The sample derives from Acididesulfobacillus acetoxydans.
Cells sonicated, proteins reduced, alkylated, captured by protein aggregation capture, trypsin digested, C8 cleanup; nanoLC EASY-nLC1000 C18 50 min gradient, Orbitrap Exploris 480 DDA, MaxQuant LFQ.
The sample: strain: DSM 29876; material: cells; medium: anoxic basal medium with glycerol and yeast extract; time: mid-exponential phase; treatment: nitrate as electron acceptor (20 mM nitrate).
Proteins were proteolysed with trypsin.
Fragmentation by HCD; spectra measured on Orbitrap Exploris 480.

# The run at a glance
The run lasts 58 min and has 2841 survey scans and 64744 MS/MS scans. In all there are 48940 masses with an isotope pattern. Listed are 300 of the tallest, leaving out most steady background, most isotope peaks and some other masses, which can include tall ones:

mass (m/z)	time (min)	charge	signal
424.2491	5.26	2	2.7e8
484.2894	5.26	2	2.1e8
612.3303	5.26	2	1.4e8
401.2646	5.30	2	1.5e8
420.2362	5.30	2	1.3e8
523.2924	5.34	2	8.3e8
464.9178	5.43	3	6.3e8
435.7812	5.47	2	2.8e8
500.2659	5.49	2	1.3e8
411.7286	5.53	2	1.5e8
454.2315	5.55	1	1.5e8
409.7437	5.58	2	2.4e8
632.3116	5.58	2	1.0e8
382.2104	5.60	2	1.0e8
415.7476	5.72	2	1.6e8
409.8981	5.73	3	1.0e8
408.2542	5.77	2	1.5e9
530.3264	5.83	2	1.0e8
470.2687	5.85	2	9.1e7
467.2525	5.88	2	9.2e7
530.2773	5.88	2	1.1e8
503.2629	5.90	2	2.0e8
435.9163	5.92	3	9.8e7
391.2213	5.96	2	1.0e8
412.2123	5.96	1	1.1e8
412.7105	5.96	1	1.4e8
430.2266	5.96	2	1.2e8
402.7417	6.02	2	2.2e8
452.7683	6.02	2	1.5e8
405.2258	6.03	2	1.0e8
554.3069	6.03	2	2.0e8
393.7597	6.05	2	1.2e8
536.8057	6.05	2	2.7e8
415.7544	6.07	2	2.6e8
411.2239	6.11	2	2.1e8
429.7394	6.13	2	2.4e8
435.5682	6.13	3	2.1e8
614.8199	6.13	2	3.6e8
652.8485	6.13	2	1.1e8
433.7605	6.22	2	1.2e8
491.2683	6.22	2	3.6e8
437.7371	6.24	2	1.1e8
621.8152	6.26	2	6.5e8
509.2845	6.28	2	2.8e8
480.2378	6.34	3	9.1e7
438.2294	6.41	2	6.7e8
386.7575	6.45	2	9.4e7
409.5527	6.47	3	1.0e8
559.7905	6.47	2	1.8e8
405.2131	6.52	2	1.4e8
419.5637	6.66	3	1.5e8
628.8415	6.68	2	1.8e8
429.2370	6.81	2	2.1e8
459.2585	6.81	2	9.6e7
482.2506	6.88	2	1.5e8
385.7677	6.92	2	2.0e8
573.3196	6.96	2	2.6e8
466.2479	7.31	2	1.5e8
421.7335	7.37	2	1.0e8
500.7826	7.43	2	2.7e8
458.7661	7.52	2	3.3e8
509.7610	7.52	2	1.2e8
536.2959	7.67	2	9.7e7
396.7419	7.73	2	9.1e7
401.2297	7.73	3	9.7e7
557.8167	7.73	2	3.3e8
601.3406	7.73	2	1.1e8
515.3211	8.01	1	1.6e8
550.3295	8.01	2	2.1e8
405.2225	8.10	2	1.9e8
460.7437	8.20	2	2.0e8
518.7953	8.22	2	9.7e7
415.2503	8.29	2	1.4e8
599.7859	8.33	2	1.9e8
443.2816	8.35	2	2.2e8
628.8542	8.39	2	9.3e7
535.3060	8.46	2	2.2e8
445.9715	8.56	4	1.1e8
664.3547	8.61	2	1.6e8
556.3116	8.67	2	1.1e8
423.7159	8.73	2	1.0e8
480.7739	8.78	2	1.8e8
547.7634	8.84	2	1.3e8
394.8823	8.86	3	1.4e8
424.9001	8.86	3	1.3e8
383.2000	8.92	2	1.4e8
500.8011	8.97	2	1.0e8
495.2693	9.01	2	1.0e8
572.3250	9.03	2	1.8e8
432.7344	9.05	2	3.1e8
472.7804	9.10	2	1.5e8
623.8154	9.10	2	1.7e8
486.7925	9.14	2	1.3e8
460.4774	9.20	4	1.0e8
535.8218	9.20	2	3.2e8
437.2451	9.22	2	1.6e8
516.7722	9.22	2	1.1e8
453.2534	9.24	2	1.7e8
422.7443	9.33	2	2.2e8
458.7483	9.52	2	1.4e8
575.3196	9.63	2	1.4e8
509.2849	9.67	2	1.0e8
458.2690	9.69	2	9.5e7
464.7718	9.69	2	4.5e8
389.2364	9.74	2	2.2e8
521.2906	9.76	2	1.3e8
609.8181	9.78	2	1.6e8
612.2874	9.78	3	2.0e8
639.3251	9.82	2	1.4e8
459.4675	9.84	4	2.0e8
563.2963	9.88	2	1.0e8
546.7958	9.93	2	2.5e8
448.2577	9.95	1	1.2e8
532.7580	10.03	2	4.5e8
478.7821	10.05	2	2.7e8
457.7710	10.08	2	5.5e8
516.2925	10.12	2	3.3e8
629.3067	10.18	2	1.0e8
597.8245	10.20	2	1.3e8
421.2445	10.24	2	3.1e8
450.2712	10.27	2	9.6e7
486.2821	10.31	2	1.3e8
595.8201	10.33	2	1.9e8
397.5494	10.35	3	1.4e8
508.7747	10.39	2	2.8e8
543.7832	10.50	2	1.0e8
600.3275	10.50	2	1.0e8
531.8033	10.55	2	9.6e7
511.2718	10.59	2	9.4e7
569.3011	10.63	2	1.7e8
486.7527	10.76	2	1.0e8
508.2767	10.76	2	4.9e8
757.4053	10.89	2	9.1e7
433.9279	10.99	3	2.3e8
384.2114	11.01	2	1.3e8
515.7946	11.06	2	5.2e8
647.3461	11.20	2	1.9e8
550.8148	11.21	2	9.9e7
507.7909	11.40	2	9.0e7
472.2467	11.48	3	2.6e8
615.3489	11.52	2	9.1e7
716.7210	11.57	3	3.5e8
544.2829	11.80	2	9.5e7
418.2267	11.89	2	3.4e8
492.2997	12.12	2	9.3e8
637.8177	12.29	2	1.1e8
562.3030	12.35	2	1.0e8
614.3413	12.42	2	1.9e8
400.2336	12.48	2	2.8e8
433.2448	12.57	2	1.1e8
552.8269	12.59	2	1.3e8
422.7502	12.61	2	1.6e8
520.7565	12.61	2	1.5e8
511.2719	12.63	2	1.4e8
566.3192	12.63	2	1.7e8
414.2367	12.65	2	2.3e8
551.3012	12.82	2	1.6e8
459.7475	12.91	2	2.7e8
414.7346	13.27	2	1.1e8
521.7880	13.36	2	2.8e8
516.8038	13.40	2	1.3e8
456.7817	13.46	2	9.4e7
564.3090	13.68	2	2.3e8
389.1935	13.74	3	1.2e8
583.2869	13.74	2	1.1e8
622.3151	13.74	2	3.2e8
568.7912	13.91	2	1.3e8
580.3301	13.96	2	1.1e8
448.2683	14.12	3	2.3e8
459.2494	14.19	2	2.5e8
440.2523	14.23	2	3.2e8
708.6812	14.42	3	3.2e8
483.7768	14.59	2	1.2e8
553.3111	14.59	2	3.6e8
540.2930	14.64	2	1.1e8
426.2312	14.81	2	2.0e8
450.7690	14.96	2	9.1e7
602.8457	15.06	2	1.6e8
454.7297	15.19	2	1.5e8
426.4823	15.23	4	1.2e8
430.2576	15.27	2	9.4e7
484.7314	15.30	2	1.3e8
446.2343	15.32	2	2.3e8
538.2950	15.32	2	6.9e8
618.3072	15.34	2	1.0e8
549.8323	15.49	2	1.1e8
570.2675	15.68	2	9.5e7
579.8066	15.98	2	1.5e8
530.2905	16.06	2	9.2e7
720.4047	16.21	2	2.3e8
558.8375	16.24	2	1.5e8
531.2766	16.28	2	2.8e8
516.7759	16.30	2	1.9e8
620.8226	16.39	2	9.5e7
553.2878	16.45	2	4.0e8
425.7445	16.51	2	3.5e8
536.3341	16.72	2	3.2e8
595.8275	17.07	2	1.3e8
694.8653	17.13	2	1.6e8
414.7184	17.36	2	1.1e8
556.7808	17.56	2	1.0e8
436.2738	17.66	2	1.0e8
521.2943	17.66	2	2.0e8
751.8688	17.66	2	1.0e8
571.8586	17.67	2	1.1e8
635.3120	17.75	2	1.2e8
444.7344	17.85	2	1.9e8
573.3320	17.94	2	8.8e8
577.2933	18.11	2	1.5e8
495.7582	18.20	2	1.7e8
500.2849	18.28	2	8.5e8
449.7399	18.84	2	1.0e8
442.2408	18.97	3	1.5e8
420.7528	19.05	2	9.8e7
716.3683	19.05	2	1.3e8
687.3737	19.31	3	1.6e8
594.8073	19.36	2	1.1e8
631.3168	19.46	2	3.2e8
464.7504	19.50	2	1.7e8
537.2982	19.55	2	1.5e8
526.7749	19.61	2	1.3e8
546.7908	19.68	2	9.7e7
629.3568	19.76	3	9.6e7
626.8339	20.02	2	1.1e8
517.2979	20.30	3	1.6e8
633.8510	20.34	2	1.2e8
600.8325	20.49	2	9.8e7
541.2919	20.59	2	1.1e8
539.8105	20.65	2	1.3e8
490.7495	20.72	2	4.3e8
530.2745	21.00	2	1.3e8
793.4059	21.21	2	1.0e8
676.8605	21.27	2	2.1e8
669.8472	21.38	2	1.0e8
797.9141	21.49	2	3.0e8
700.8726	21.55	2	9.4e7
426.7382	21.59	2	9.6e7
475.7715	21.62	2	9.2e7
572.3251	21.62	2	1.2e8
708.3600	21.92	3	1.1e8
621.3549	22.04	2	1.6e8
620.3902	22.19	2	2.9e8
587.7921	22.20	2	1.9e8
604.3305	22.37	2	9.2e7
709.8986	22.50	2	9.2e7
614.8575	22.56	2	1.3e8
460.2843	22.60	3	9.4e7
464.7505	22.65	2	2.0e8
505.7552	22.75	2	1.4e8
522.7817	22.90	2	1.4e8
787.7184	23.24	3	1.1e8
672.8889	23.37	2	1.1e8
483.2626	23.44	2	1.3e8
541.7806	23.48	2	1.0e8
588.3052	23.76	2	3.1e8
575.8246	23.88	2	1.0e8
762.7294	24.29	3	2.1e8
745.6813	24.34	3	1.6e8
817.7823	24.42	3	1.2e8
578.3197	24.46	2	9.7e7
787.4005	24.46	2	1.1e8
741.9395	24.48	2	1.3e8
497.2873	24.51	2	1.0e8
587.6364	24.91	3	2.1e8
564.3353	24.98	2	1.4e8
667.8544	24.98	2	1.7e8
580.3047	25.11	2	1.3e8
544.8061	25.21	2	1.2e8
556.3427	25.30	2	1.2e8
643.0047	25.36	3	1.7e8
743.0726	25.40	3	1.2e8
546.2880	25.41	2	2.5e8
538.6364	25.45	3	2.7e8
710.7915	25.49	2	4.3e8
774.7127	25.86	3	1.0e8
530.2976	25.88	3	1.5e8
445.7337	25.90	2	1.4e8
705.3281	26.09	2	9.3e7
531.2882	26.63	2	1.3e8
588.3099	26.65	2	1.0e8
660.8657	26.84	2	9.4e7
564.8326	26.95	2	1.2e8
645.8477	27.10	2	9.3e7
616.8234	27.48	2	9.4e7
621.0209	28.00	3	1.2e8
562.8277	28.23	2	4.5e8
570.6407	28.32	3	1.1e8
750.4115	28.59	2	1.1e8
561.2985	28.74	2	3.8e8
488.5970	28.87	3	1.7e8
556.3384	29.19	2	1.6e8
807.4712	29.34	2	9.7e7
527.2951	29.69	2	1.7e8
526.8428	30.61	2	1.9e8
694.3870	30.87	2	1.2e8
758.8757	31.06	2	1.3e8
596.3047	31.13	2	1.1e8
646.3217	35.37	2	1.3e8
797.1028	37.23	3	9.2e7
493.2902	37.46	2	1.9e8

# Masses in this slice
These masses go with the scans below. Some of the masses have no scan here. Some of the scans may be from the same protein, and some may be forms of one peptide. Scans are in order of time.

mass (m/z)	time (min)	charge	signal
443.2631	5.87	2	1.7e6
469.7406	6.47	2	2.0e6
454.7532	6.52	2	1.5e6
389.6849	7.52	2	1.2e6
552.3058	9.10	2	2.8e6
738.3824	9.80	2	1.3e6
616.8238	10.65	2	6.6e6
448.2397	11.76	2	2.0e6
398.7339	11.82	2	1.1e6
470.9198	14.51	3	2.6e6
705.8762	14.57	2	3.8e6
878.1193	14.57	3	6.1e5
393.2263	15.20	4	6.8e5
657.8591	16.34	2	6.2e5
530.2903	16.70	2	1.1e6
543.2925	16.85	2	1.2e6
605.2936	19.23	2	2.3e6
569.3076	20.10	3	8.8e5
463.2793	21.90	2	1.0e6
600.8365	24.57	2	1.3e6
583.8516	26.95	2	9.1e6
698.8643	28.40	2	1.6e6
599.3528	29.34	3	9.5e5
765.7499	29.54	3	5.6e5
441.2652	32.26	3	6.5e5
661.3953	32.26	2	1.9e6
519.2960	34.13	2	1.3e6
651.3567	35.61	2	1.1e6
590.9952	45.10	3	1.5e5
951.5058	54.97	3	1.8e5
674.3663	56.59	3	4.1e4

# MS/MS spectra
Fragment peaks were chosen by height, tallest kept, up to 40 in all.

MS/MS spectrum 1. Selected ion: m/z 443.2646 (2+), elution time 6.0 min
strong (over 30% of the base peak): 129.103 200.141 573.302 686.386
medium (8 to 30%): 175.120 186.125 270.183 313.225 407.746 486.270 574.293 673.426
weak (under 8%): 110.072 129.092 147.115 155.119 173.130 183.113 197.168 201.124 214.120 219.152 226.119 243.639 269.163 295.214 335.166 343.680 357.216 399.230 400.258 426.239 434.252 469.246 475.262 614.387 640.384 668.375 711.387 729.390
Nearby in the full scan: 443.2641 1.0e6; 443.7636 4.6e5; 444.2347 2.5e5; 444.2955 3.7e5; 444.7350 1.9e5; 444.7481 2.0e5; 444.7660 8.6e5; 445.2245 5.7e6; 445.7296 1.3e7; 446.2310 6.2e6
Potential peptides: {"AKISPVDR": 0.99}
Source protein: DNA mismatch repair protein MutS (mutS, A0A8S0WGJ1)
Peak assignments: 686.39: y6, 573.30: y5, 200.14: b2, 486.27: y4, 175.12: y1, 313.23: b3, 407.75: y7^2, 295.21: b3-18, 173.13: internal IS-28, 183.11: b2-17, 469.25: y4-17, 668.38: y6-18, 400.26: b4, 243.64: y4^2, 201.12: internal IS, 399.23: y7-17^2

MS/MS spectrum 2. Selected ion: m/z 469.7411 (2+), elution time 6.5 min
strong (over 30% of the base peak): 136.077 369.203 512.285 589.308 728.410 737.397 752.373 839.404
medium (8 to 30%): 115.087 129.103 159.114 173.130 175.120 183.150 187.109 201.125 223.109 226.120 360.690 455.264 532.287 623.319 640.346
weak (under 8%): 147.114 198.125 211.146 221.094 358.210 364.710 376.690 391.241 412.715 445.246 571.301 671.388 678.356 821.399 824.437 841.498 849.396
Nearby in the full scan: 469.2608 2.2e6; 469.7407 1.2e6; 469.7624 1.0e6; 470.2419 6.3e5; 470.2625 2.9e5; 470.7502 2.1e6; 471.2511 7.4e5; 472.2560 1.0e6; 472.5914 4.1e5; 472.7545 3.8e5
Potential peptides: {"VSYGSAQAR": 0.99}
Source protein: DNA mismatch repair protein MutS (mutS, A0A8S0WGJ1)
Peak assignments: 589.31: y6, 752.37: y7, 136.08: imm Y, 839.40: y8, 159.11: a2, 532.29: y5, 187.11: b2, 175.12: y1, 821.40: y8-18, 571.30: y6-18, 376.69: y7^2, 221.09: internal YG
Likely co-fragmented peptide: LSPQGPPGGK (2+, m/z 469.26): 147.11: y1, 201.13: b2, 358.21: y4, 455.26: y5, 512.29: y6, 640.35: y7, 737.40: y8

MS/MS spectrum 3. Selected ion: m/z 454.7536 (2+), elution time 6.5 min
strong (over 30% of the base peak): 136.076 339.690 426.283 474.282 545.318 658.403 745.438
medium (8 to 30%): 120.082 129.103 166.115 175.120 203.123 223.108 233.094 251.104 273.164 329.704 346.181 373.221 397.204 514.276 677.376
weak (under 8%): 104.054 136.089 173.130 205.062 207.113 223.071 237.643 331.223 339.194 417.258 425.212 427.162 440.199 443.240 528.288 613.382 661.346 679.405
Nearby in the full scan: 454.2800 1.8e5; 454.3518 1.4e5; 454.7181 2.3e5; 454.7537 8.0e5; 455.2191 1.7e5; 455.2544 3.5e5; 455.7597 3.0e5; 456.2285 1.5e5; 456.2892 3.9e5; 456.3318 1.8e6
Potential peptides: {"YSLAGGGKR": 0.99}
Source protein: Farnesyl diphosphate synthase (DEACI_2516, A0A8S0XC72)
Peak assignments: 545.32: y6, 136.08: imm Y, 474.28: y5, 658.40: y7, 745.44: y8, 251.10: b2, 175.12: y1, 223.11: a2, 346.18: b3-18, 329.70: y7^2, 373.22: y8^2, 233.09: b2-18, 273.16: y6^2, 417.26: y4, 237.64: y5^2, 528.29: y6-17

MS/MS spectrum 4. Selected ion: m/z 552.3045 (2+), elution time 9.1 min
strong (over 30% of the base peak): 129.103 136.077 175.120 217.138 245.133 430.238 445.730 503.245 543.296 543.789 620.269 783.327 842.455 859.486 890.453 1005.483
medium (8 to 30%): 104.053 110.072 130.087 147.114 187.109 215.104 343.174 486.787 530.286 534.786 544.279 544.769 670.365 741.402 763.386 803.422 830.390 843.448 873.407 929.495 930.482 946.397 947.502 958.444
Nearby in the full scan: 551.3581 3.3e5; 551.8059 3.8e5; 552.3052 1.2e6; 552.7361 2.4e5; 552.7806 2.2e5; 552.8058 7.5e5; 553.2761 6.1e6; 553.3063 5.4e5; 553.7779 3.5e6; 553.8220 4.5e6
Potential peptides: {"MLTAQEVRR": 0.50, "other": 0.50}
Source protein: ATP-dependent helicase/nuclease subunit A (addA, A0A8S0XXK1), if the peptide is right
Peak assignments: 217.14: a2, 175.12: y1, 543.79: precursor-17^2, 842.46: y7-17, 543.30: precursor-18^2, 430.24: y7^2, 245.13: b2, 859.49: y7, 929.50: b8, 486.79: y8^2, 104.05: imm M, 741.40: y6-17, 670.37: y5-17

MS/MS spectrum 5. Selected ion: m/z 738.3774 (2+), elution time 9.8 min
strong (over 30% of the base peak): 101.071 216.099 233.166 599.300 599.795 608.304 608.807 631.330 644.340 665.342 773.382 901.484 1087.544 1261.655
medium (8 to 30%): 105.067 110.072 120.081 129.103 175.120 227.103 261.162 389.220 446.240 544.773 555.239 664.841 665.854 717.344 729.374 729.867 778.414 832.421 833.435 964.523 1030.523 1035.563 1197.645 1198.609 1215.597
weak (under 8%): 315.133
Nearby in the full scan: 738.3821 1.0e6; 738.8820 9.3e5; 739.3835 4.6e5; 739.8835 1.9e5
Potential peptides: {"FLQGEKEPTAAER": 0.90}
Source protein: ATP-dependent helicase/nuclease subunit A (addA, A0A8S0XXK1)
Peak assignments: 644.34: y6, 599.80: y11-17^2, 1087.54: y10, 233.17: a2, 773.38: y7, 599.30: y11-18^2, 608.81: y11^2+i, 901.48: y8, 608.30: y11^2, 101.07: imm Q, 665.34: y12^2+i, 175.12: y1, 1215.60: y11, 261.16: b2, 664.84: y12^2, 120.08: imm F, 729.87: precursor-17^2, 832.42: b7, 389.22: b3, 1030.52: b9, 729.37: precursor-18^2, 227.10: internal EP, 446.24: b4, 315.13: internal QGE

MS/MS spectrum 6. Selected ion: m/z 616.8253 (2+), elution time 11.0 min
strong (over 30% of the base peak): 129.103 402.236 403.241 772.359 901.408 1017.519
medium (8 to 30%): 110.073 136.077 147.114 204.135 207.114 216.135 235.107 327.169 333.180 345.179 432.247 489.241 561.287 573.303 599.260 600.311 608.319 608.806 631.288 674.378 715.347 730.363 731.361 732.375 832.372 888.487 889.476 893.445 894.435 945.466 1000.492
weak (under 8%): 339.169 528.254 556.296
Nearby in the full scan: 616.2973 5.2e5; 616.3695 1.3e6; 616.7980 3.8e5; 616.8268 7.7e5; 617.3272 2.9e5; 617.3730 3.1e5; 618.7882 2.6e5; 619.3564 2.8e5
Potential peptides: {"SKEDVIEVEGK": 0.99}
Source protein: Translation initiation factor IF-1 (infA, A0A8S0WLS3)
Peak assignments: 129.10: y1-18, 1017.52: y9, 216.14: b2, 204.14: y2, 674.38: y6, 432.25: y4, 1000.49: y9-17, 147.11: y1, 573.30: y10^2, 561.29: y5, 608.32: precursor-17^2, 345.18: b3, 333.18: y3, 327.17: b3-18

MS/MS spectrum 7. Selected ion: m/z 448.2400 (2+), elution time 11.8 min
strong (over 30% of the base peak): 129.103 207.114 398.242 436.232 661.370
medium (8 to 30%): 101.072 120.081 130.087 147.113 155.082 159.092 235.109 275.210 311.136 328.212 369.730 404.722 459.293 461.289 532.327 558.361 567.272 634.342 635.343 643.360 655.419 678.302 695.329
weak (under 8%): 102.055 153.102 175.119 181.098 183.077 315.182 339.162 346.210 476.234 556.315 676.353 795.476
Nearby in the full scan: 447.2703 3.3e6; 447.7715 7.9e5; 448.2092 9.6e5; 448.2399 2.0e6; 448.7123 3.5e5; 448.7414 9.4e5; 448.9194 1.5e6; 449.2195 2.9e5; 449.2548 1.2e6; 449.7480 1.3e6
Potential peptides: {"SFEAWKK": 0.99}
Source protein: ATP-dependent helicase/nuclease subunit A (addA, A0A8S0XXK1)
Peak assignments: 207.11: a2, 661.37: y5, 129.10: y1-18, 532.33: y4, 147.11: y1, 120.08: imm F, 235.11: b2, 130.09: y1-17, 643.36: y5-18, 275.21: y2, 404.72: y6^2, 159.09: imm W, 461.29: y3, 315.18: internal WK, 102.06: imm E

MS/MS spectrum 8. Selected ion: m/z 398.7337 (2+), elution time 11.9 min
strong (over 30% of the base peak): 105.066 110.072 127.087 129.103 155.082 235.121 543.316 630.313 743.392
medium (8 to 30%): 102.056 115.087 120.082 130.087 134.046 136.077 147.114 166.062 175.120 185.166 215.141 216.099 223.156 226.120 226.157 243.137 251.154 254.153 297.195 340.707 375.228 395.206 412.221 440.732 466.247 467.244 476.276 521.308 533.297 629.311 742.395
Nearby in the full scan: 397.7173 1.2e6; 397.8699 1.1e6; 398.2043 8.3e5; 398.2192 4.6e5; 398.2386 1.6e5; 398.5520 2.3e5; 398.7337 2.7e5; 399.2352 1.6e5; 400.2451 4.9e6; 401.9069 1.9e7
Potential peptides: {"GPVPAKDL": 0.85, "other": 0.15}
Source protein: Acetolactate synthase small subunit (DEACI_2361, A0A8S0WP53)
Peak assignments: 155.08: b2, 543.32: y5, 127.09: a2, 375.23: y3, 226.16: a3, 412.22: internal PAKD, 254.15: b3

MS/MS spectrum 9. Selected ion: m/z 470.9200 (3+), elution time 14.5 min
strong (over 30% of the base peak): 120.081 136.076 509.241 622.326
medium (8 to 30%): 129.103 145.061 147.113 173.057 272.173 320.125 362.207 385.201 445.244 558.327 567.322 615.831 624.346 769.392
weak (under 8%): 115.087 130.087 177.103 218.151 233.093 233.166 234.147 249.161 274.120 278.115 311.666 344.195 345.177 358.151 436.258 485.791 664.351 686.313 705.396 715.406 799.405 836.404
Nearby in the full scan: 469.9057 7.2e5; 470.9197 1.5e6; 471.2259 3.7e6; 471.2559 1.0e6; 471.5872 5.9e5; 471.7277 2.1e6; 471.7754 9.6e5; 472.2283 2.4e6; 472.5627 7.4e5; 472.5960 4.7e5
Potential peptides: {"YNYVRPEISAAK": 0.99}
Source protein: DNA mismatch repair protein MutS (mutS, A0A8S0WGJ1)
Peak assignments: 136.08: imm Y, 567.32: y10^2, 558.33: y10-18^2, 129.10: y1-18, 147.11: y1, 624.35: y11^2, 615.83: y11-17^2, 485.79: y9^2, 278.12: b2, 130.09: y1-17, 218.15: y2, 436.26: y8^2, 715.41: y7
Likely co-fragmented peptide: DGFLM(ox)QSK (2+, m/z 471.23): 173.06: b2, 234.15: y2, 320.13: b3, 362.21: y3, 509.24: y4, 622.33: y5, 769.39: y6

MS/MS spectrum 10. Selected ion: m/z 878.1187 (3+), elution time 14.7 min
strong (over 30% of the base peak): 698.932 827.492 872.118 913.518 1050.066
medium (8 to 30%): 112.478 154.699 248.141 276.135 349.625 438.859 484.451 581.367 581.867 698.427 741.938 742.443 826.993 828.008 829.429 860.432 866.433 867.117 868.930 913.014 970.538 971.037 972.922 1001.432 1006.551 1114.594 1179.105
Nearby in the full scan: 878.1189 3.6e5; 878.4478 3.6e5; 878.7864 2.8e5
Potential peptides: not identified

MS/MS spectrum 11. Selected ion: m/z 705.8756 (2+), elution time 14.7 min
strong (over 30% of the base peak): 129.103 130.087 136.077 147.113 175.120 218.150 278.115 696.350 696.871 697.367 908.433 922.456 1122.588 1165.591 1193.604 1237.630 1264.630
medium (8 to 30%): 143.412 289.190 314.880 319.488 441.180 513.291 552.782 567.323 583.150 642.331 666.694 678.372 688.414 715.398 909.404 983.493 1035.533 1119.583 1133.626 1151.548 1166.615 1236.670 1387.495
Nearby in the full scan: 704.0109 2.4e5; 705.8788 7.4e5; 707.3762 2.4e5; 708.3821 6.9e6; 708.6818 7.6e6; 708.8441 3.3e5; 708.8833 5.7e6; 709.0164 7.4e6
Same neutral mass as scan 9, in a different charge state and at about the same time. Recurring here: that scan's b2, y1, y2, y7 and y10^2.
Potential peptides: {"YNYVRPEISAAK": 0.99}
Source protein: DNA mismatch repair protein MutS (mutS, A0A8S0WGJ1)
Peak assignments: 129.10: y1-18, 147.11: y1, 136.08: imm Y, 1264.63: b11, 218.15: y2, 1193.60: b10, 697.37: precursor-17^2, 130.09: y1-17, 922.46: b7, 696.87: precursor-18^2, 696.35: b5, 278.12: b2, 567.32: y10^2, 715.40: y7, 289.19: y3, 552.78: b9-18^2, 1133.63: y10, 441.18: b3, 1035.53: b8

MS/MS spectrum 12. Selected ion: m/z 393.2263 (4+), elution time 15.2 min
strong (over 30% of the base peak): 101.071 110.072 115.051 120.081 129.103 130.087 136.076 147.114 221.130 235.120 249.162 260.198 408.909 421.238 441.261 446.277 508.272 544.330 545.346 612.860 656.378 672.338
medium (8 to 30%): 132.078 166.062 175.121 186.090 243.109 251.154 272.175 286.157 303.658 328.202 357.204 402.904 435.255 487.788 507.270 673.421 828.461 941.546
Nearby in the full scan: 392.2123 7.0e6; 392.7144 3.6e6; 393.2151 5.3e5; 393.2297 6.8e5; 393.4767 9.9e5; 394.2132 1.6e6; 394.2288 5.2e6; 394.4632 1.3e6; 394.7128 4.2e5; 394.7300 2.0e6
Potential peptides: {"TFPHLVTDRDLKK": 0.90}
Source protein: 2-iminoacetate synthase (DEACI_0836, A0A8S0WLT5)
Peak assignments: 221.13: a2, 147.11: y1, 129.10: y1-18, 441.26: y11^3, 110.07: imm H, 408.91: y10^3, 544.33: y9^2, 120.08: imm F, 612.86: y10^2, 130.09: y1-17, 487.79: y8^2

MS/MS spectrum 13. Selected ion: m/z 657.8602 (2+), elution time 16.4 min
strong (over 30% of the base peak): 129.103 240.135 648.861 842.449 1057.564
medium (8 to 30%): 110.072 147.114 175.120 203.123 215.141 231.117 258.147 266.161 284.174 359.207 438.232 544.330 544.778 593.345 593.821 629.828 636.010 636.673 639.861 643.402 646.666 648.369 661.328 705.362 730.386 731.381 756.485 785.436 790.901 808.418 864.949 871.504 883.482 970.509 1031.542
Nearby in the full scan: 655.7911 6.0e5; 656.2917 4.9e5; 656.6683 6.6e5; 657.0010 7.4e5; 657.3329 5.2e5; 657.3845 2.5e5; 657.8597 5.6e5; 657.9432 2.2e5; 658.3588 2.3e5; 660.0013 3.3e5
Potential peptides: {"EKGEDIVFLHK": 0.99}
Source protein: DNA mismatch repair protein MutS (mutS, A0A8S0WGJ1)
Peak assignments: 129.10: y1-18, 1057.56: y9, 648.86: precursor-18^2, 240.14: b2-18, 147.11: y1, 284.17: y2, 110.07: imm H, 544.33: y4, 1031.54: b9, 756.49: y6, 643.40: y5, 871.50: y7, 593.35: y10^2, 258.15: b2, 266.16: y2-18

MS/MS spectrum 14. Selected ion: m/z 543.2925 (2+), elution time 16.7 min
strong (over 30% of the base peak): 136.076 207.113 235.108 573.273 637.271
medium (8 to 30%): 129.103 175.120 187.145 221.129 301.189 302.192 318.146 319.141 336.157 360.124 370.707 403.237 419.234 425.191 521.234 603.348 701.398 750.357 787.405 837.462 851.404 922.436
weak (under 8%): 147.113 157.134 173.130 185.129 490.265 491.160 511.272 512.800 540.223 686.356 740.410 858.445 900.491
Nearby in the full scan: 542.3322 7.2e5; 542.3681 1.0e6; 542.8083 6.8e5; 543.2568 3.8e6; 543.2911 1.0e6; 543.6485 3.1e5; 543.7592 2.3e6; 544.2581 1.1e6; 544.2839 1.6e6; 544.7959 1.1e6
Potential peptides: {"TFPHLVTDR": 0.99}
Source protein: 2-iminoacetate synthase (DEACI_0836, A0A8S0WLT5)
Peak assignments: 419.23: y7^2, 837.46: y7, 603.35: y5, 221.13: a2, 370.71: y6^2, 175.12: y1, 490.27: y4, 740.41: y6
Likely co-fragmented peptide: YATLPDM(ox)MK (2+, m/z 543.26): 147.11: y1, 235.11: b2, 336.16: b3, 425.19: y3, 637.27: y5, 750.36: y6, 851.40: y7, 922.44: y8

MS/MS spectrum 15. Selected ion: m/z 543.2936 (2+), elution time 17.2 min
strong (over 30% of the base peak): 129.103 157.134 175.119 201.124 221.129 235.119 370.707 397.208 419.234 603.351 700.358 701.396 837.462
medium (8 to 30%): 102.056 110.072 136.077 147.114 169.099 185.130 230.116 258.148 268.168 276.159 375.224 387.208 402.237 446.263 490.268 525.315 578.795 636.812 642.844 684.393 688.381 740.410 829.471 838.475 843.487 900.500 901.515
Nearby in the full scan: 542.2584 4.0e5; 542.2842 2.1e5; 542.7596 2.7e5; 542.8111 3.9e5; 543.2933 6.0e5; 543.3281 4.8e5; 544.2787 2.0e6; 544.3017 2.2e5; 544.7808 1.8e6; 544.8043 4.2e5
Same precursor as scan 14 and at about the same time. Shared peaks include that scan's y1, y4, y5, y6, y6^2, y7 and y7^2.
Potential peptides: {"TFPHLVTDR": 0.99}
Source protein: 2-iminoacetate synthase (DEACI_0836, A0A8S0WLT5)
Peak assignments: 419.23: y7^2, 837.46: y7, 603.35: y5, 221.13: a2, 175.12: y1, 370.71: y6^2, 740.41: y6, 490.27: y4, 110.07: imm H

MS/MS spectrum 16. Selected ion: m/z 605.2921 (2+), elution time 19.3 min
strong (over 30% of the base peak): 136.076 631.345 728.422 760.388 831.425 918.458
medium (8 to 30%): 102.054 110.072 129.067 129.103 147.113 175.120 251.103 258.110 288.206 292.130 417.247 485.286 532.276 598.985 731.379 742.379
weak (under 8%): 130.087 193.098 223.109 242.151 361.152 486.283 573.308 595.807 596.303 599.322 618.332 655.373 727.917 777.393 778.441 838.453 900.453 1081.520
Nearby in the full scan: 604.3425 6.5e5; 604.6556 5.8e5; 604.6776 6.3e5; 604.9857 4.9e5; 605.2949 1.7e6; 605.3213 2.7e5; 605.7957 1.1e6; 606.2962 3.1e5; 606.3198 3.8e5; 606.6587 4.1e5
Potential peptides: {"AGYSAEVDELR": 0.99}
Source protein: DNA mismatch repair protein MutS (mutS, A0A8S0WGJ1)
Peak assignments: 136.08: imm Y, 918.46: y8, 831.43: y7, 760.39: y6, 631.35: y5, 532.28: y4, 129.07: b2, 175.12: y1, 417.25: y3, 292.13: b3, 288.21: y2, 742.38: y6-18, 102.05: imm E, 251.10: internal YS, 361.15: b4-18, 900.45: y8-18, 1081.52: y9, 223.11: internal YS-28

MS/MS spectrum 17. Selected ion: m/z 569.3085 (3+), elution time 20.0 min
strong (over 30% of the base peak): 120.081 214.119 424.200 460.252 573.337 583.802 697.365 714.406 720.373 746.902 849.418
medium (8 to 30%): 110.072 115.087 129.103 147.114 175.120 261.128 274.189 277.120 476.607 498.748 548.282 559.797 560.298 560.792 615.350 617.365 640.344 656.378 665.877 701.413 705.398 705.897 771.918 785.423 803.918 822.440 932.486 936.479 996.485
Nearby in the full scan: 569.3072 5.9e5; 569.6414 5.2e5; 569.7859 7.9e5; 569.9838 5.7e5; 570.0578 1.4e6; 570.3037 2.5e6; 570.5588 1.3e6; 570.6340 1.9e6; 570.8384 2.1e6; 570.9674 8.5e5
Potential peptides: {"VNVNIAATSVENYRR": 0.99}
Source protein: 2-iminoacetate synthase (DEACI_0836, A0A8S0WLT5)
Peak assignments: 697.37: y12^2, 746.90: y13^2, 583.80: y10^2, 214.12: b2, 803.92: y14^2, 640.34: y11^2, 175.12: y1, 548.28: y9^2
Likely co-fragmented peptide: AAFEM(ox)IGEVR (2+, m/z 569.78): 274.19: y2, 460.25: y4, 573.34: y5, 720.37: y6, 849.42: y7, 996.49: y8

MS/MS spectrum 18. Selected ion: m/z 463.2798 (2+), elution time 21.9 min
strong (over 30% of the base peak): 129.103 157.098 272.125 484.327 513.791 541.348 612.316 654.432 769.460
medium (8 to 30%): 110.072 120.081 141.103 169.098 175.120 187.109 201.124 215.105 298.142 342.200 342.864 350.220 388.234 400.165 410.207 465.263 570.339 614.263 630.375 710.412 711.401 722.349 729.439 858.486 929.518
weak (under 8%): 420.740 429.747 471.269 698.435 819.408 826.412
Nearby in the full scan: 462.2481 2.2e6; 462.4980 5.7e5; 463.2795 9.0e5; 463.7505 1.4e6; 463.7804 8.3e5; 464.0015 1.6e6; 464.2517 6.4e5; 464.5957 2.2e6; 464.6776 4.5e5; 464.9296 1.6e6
Potential peptides: {"GVDLGPVIR": 0.99}
Source protein: methylmalonate-semialdehyde dehydrogenase (CoA acylating) (DEACI_1159, A0A8S0Y2B4)
Peak assignments: 129.10: a2, 541.35: y5, 769.46: y7, 654.43: y6, 272.13: b3, 484.33: y4, 157.10: b2, 187.11: internal VD-28, 175.12: y1, 215.11: internal VD
Likely co-fragmented peptide: VIHFDVDPAEVNKNVR (4+, m/z 463.75): 350.22: b3, 388.23: y3, 612.32: b5, 630.38: y5, 729.44: y6, 826.41: b7, 858.49: y7, 929.52: y8

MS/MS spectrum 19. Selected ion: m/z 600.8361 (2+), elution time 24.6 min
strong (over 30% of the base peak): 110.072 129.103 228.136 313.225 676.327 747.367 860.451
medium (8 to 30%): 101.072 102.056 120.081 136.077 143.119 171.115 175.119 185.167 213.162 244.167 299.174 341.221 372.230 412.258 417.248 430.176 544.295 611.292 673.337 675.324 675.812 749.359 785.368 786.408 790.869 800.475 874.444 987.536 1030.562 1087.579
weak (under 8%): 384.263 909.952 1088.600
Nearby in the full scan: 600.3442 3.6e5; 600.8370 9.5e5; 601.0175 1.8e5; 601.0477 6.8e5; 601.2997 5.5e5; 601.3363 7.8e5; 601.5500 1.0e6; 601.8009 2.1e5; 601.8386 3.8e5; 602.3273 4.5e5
Potential peptides: {"LGGILAGSDELR": 0.99}
Source protein: Farnesyl diphosphate synthase (DEACI_2516, A0A8S0XC72)
Peak assignments: 860.45: y8, 747.37: y7, 676.33: y6, 313.23: a4, 228.14: b3, 341.22: b4, 175.12: y1, 1087.58: y11, 544.30: y11^2, 143.12: a2, 171.12: b2, 1030.56: y10, 417.25: y3, 102.06: imm E

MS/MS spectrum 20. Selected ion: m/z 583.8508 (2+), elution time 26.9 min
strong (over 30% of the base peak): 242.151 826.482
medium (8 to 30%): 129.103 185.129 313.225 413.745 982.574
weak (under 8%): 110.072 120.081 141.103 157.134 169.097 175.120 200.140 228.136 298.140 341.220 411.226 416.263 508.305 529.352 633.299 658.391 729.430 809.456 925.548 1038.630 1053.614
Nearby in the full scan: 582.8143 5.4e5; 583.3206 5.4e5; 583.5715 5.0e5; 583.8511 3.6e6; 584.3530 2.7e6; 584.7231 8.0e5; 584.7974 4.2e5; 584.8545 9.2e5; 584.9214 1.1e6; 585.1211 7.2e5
Potential peptides: {"LAGVPAELLQR": 0.99}
Source protein: DNA mismatch repair protein MutS (mutS, A0A8S0WGJ1)
Peak assignments: 826.48: y7, 242.15: b3, 313.23: a4, 413.75: y7^2, 185.13: b2, 982.57: y9, 157.13: a2, 729.43: y6, 658.39: y5, 341.22: b4, 529.35: y4, 175.12: y1, 925.55: y8, 1053.61: y10, 809.46: y7-17, 416.26: y3, 169.10: internal PA, 228.14: internal AGV, 298.14: internal PAE, 411.23: internal PAEL, 141.10: internal PA-28

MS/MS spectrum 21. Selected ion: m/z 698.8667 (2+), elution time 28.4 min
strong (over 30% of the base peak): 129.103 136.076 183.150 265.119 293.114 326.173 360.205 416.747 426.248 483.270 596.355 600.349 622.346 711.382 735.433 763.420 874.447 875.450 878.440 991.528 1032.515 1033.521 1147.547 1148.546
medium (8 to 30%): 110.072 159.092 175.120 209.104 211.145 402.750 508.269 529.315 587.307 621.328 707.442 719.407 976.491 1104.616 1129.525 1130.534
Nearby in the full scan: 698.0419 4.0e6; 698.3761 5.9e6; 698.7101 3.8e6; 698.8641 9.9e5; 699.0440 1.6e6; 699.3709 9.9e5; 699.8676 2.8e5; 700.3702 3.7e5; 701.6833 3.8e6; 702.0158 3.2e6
Potential peptides: {"EYLLDYASPAVR": 0.99}
Source protein: 2-iminoacetate synthase (DEACI_0836, A0A8S0WLT5)
Peak assignments: 878.44: y8, 136.08: imm Y, 763.42: y7, 991.53: y9, 265.12: a2, 293.11: b2, 600.35: y6, 529.32: y5, 175.12: y1, 1104.62: y10
Likely co-fragmented peptide: KVHAWIPIDGTYDLGPGPR (3+, m/z 698.04): 426.25: y4, 483.27: y5, 596.36: y6, 622.35: b5, 711.38: y7, 735.43: b6, 874.45: y8, 1032.52: y10, 1147.55: y11

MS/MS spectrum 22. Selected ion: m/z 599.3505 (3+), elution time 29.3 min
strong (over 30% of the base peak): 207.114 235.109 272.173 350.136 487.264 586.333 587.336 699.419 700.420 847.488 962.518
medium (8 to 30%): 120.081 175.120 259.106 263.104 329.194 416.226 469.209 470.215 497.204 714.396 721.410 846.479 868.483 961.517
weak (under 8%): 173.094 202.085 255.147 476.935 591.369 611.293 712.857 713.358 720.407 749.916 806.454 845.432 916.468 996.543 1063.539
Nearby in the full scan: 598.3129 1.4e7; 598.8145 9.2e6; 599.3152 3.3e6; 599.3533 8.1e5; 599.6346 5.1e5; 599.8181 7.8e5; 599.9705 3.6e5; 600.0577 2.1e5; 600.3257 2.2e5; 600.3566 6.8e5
Potential peptides: {"ALLAPQAEPLANYLRR": 0.90}
Source protein: DNA mismatch repair protein MutS (mutS, A0A8S0WGJ1)
Peak assignments: 714.40: y12^2, 721.41: y5, 175.12: y1, 749.92: y13^2, 806.45: y14^2
Likely co-fragmented peptide: SFDFIVASGPR (2+, m/z 598.31): 235.11: b2, 272.17: y2, 329.19: y3, 350.14: b3, 416.23: y4, 487.26: y5, 497.20: b4, 586.33: y6, 699.42: y7, 961.52: y9

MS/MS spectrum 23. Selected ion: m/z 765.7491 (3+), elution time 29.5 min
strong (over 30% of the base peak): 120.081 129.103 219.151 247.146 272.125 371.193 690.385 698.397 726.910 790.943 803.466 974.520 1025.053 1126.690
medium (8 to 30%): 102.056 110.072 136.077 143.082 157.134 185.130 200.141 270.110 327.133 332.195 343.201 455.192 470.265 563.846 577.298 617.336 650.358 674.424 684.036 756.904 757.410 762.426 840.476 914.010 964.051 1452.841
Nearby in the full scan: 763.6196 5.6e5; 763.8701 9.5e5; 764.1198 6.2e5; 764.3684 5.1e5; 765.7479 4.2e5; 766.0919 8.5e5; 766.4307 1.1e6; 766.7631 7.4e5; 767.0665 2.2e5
Potential peptides: {"FVTPELKEYEQKILTAETR": 0.90}
Source protein: DNA mismatch repair protein MutS (mutS, A0A8S0WGJ1)
Peak assignments: 219.15: a2, 247.15: b2, 974.52: y16^2, 1025.05: y17^2, 690.39: y6, 803.47: y7, 120.08: imm F, 577.30: y5, 136.08: imm Y, 102.06: imm E
Likely co-fragmented peptide: AAEVVFVGAGPGDPELITLKGQK (3+, m/z 766.09): 143.08: b2, 272.13: b3, 332.20: y3, 371.19: b4, 470.27: b5, 617.34: b6, 674.42: y6, 1126.69: y10

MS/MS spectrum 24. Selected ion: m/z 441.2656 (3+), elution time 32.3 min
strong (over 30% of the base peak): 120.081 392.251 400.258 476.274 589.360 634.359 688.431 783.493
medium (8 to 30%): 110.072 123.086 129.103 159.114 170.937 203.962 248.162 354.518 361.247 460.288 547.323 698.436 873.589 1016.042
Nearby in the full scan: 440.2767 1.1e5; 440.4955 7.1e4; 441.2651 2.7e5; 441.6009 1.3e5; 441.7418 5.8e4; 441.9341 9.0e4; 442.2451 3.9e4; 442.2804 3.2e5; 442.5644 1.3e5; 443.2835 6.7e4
Potential peptides: {"KGTLFSVLDLTK": 0.99}
Source protein: DNA mismatch repair protein MutS (mutS, A0A8S0WGJ1)
Peak assignments: 589.36: y5, 120.08: imm F, 476.27: y4, 634.36: b6, 400.26: b4, 688.43: y6, 129.10: y1-18, 547.32: b5, 248.16: y2, 361.25: y3

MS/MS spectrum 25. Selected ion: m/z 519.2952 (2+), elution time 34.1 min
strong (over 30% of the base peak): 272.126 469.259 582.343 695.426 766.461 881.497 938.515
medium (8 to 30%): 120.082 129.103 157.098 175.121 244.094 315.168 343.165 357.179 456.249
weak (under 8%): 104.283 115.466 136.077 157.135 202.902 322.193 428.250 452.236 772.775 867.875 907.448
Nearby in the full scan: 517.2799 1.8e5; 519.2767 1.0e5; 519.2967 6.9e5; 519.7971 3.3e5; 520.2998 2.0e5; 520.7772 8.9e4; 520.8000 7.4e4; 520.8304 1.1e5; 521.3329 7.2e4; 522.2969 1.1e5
Potential peptides: {"VGDAILFFR": 0.99}
Source protein: DNA mismatch repair protein MutS (mutS, A0A8S0WGJ1)
Peak assignments: 582.34: y4, 938.52: y8, 695.43: y5, 766.46: y6, 881.50: y7, 272.13: b3, 469.26: y3, 343.17: b4, 175.12: y1, 157.10: b2, 120.08: imm F, 129.10: a2, 315.17: a4, 244.09: internal GDA, 357.18: internal GDAI, 456.25: b5, 322.19: y2, 452.24: y3-17

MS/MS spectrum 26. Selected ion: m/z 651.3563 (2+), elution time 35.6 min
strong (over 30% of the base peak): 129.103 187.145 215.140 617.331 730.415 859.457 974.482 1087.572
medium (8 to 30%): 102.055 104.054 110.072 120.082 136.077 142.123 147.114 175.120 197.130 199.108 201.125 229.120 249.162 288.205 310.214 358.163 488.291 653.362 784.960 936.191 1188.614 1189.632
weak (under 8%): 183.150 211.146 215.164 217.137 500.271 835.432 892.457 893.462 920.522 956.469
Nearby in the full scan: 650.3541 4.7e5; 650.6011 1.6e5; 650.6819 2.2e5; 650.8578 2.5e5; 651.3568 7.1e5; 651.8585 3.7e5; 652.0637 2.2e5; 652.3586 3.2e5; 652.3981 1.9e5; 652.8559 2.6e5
Potential peptides: {"LTLDEIEAEIR": 0.99}
Source protein: 2-iminoacetate synthase (DEACI_0836, A0A8S0WLT5)
Peak assignments: 974.48: y8, 1087.57: y9, 187.15: a2, 617.33: y5, 859.46: y7, 215.14: b2, 730.42: y6, 488.29: y4, 1188.61: y10, 175.12: y1, 197.13: b2-18, 201.13: internal LD-28, 288.21: y2, 358.16: internal LDE, 310.21: b3-18, 102.06: imm E, 229.12: internal LD, 956.47: y8-18

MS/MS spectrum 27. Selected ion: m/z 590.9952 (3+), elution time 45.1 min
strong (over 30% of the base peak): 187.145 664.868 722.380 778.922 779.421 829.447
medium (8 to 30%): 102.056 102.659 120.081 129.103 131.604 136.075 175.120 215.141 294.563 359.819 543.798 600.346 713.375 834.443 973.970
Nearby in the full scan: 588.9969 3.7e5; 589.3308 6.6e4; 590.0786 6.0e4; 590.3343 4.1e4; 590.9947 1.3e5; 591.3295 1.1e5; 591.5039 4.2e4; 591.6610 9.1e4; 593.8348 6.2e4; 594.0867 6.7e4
Potential peptides: {"LTLDEIEAEIRALER": 0.99}
Source protein: 2-iminoacetate synthase (DEACI_0836, A0A8S0WLT5)
Peak assignments: 779.42: y13^2+i, 722.38: y12^2, 778.92: y13^2, 829.45: y14^2, 664.87: y11^2, 187.15: a2, 600.35: y10^2, 543.80: y9^2, 215.14: b2, 713.38: y12-18^2, 102.06: imm E, 175.12: y1

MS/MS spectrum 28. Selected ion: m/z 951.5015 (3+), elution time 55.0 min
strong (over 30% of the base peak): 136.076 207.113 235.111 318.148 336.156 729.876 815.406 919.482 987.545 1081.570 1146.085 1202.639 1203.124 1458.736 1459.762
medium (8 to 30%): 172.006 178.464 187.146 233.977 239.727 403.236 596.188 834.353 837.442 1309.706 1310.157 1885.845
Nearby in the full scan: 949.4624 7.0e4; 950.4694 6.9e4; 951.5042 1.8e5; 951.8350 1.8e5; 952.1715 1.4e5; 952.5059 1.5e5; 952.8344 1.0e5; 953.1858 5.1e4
Potential peptides: {"YATLIEDFLNTLPWQKNVLAESMR": 0.90}
Source protein: Farnesyl diphosphate synthase (DEACI_2516, A0A8S0XC72)
Peak assignments: 1458.74: y12, 1146.09: y19^2, 136.08: imm Y, 336.16: b3, 1202.64: y20^2, 729.88: y12^2, 207.11: a2, 318.15: b3-18, 919.48: y8, 1081.57: y18^2, 235.11: b2, 1309.71: y22^2

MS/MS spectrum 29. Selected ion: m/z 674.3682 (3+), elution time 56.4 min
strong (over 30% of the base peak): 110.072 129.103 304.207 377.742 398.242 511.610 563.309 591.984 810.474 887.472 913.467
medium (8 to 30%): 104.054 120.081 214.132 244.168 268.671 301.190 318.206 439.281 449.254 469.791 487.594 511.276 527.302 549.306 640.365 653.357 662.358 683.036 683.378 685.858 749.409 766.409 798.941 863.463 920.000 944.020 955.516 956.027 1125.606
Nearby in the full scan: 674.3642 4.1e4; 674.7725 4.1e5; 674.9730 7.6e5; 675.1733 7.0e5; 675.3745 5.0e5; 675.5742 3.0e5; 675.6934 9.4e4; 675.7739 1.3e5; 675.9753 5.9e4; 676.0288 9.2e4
Potential peptides: not identified
A peptide near this m/z would explain some peaks: GRPKPVFDLDPTHALELIADMDKGLEIPGPK (5+, m/z 674.77): 214.13: b2, 244.17: y2, 301.19: y3, 398.24: y4, 439.28: b4, 640.37: y6, 810.47: y8, 1125.61: b10

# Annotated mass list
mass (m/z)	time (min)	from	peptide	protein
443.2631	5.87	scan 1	AKISPVDR	mutS
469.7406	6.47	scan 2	VSYGSAQAR	mutS
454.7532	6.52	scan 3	YSLAGGGKR	Farnesyl diphosphate synthase (A0A8S0XC72)
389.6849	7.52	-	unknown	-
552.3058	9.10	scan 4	MLTAQEVRR (uncertain)	addA, if the peptide is right
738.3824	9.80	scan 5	FLQGEKEPTAAER	addA
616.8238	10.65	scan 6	SKEDVIEVEGK	infA
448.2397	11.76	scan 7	SFEAWKK	addA
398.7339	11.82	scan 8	GPVPAKDL	Acetolactate synthase small subunit (A0A8S0WP53)
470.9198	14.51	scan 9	YNYVRPEISAAK	mutS
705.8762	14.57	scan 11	YNYVRPEISAAK	mutS
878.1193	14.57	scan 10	unknown	-
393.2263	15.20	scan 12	TFPHLVTDRDLKK	2-iminoacetate synthase (A0A8S0WLT5)
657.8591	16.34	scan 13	EKGEDIVFLHK	mutS
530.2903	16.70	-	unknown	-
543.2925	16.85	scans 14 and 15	TFPHLVTDR	2-iminoacetate synthase (A0A8S0WLT5)
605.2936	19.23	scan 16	AGYSAEVDELR	mutS
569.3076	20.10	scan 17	VNVNIAATSVENYRR	2-iminoacetate synthase (A0A8S0WLT5)
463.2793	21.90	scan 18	GVDLGPVIR	methylmalonate-semialdehyde dehydrogenase (CoA acylating) (A0A8S0Y2B4)
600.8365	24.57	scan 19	LGGILAGSDELR	Farnesyl diphosphate synthase (A0A8S0XC72)
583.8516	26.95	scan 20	LAGVPAELLQR	mutS
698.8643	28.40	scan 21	EYLLDYASPAVR	2-iminoacetate synthase (A0A8S0WLT5)
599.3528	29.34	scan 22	ALLAPQAEPLANYLRR	mutS
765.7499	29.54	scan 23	FVTPELKEYEQKILTAETR	mutS
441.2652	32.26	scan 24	KGTLFSVLDLTK	mutS
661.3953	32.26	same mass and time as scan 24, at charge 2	KGTLFSVLDLTK	mutS
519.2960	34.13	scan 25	VGDAILFFR	mutS
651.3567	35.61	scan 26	LTLDEIEAEIR	2-iminoacetate synthase (A0A8S0WLT5)
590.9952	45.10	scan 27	LTLDEIEAEIRALER	2-iminoacetate synthase (A0A8S0WLT5)
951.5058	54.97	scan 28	YATLIEDFLNTLPWQKNVLAESMR	Farnesyl diphosphate synthase (A0A8S0XC72)
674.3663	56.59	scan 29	unknown	-

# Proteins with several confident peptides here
- Scans 1, 2, 9, 11, 13, 16, 20, 22, 23, 24 and 25: 10 peptides of DNA mismatch repair protein MutS (mutS, A0A8S0WGJ1). These scans cover residues 16-24, 274-285, 344-352, 369-384, 415-425, 489-507, 553-564, 634-641, 741-751 and 768-778 of its 848 residues.
- Scans 3, 19 and 28: 3 peptides of Farnesyl diphosphate synthase (DEACI_2516, A0A8S0XC72). These scans cover residues 13-45 and 189-200 of its 292 residues.
- Scans 5 and 7: 2 peptides of ATP-dependent helicase/nuclease subunit A (addA, A0A8S0XXK1). These scans cover residues 313-319 and 1267-1279 of its 1493 residues. Scan 4 may belong here too.
- Scans 12, 14, 15, 17, 21, 26 and 27: 6 peptides of 2-iminoacetate synthase (DEACI_0836, A0A8S0WLT5). These scans cover residues 156-170, 212-226, 328-340 and 463-474 of its 513 residues.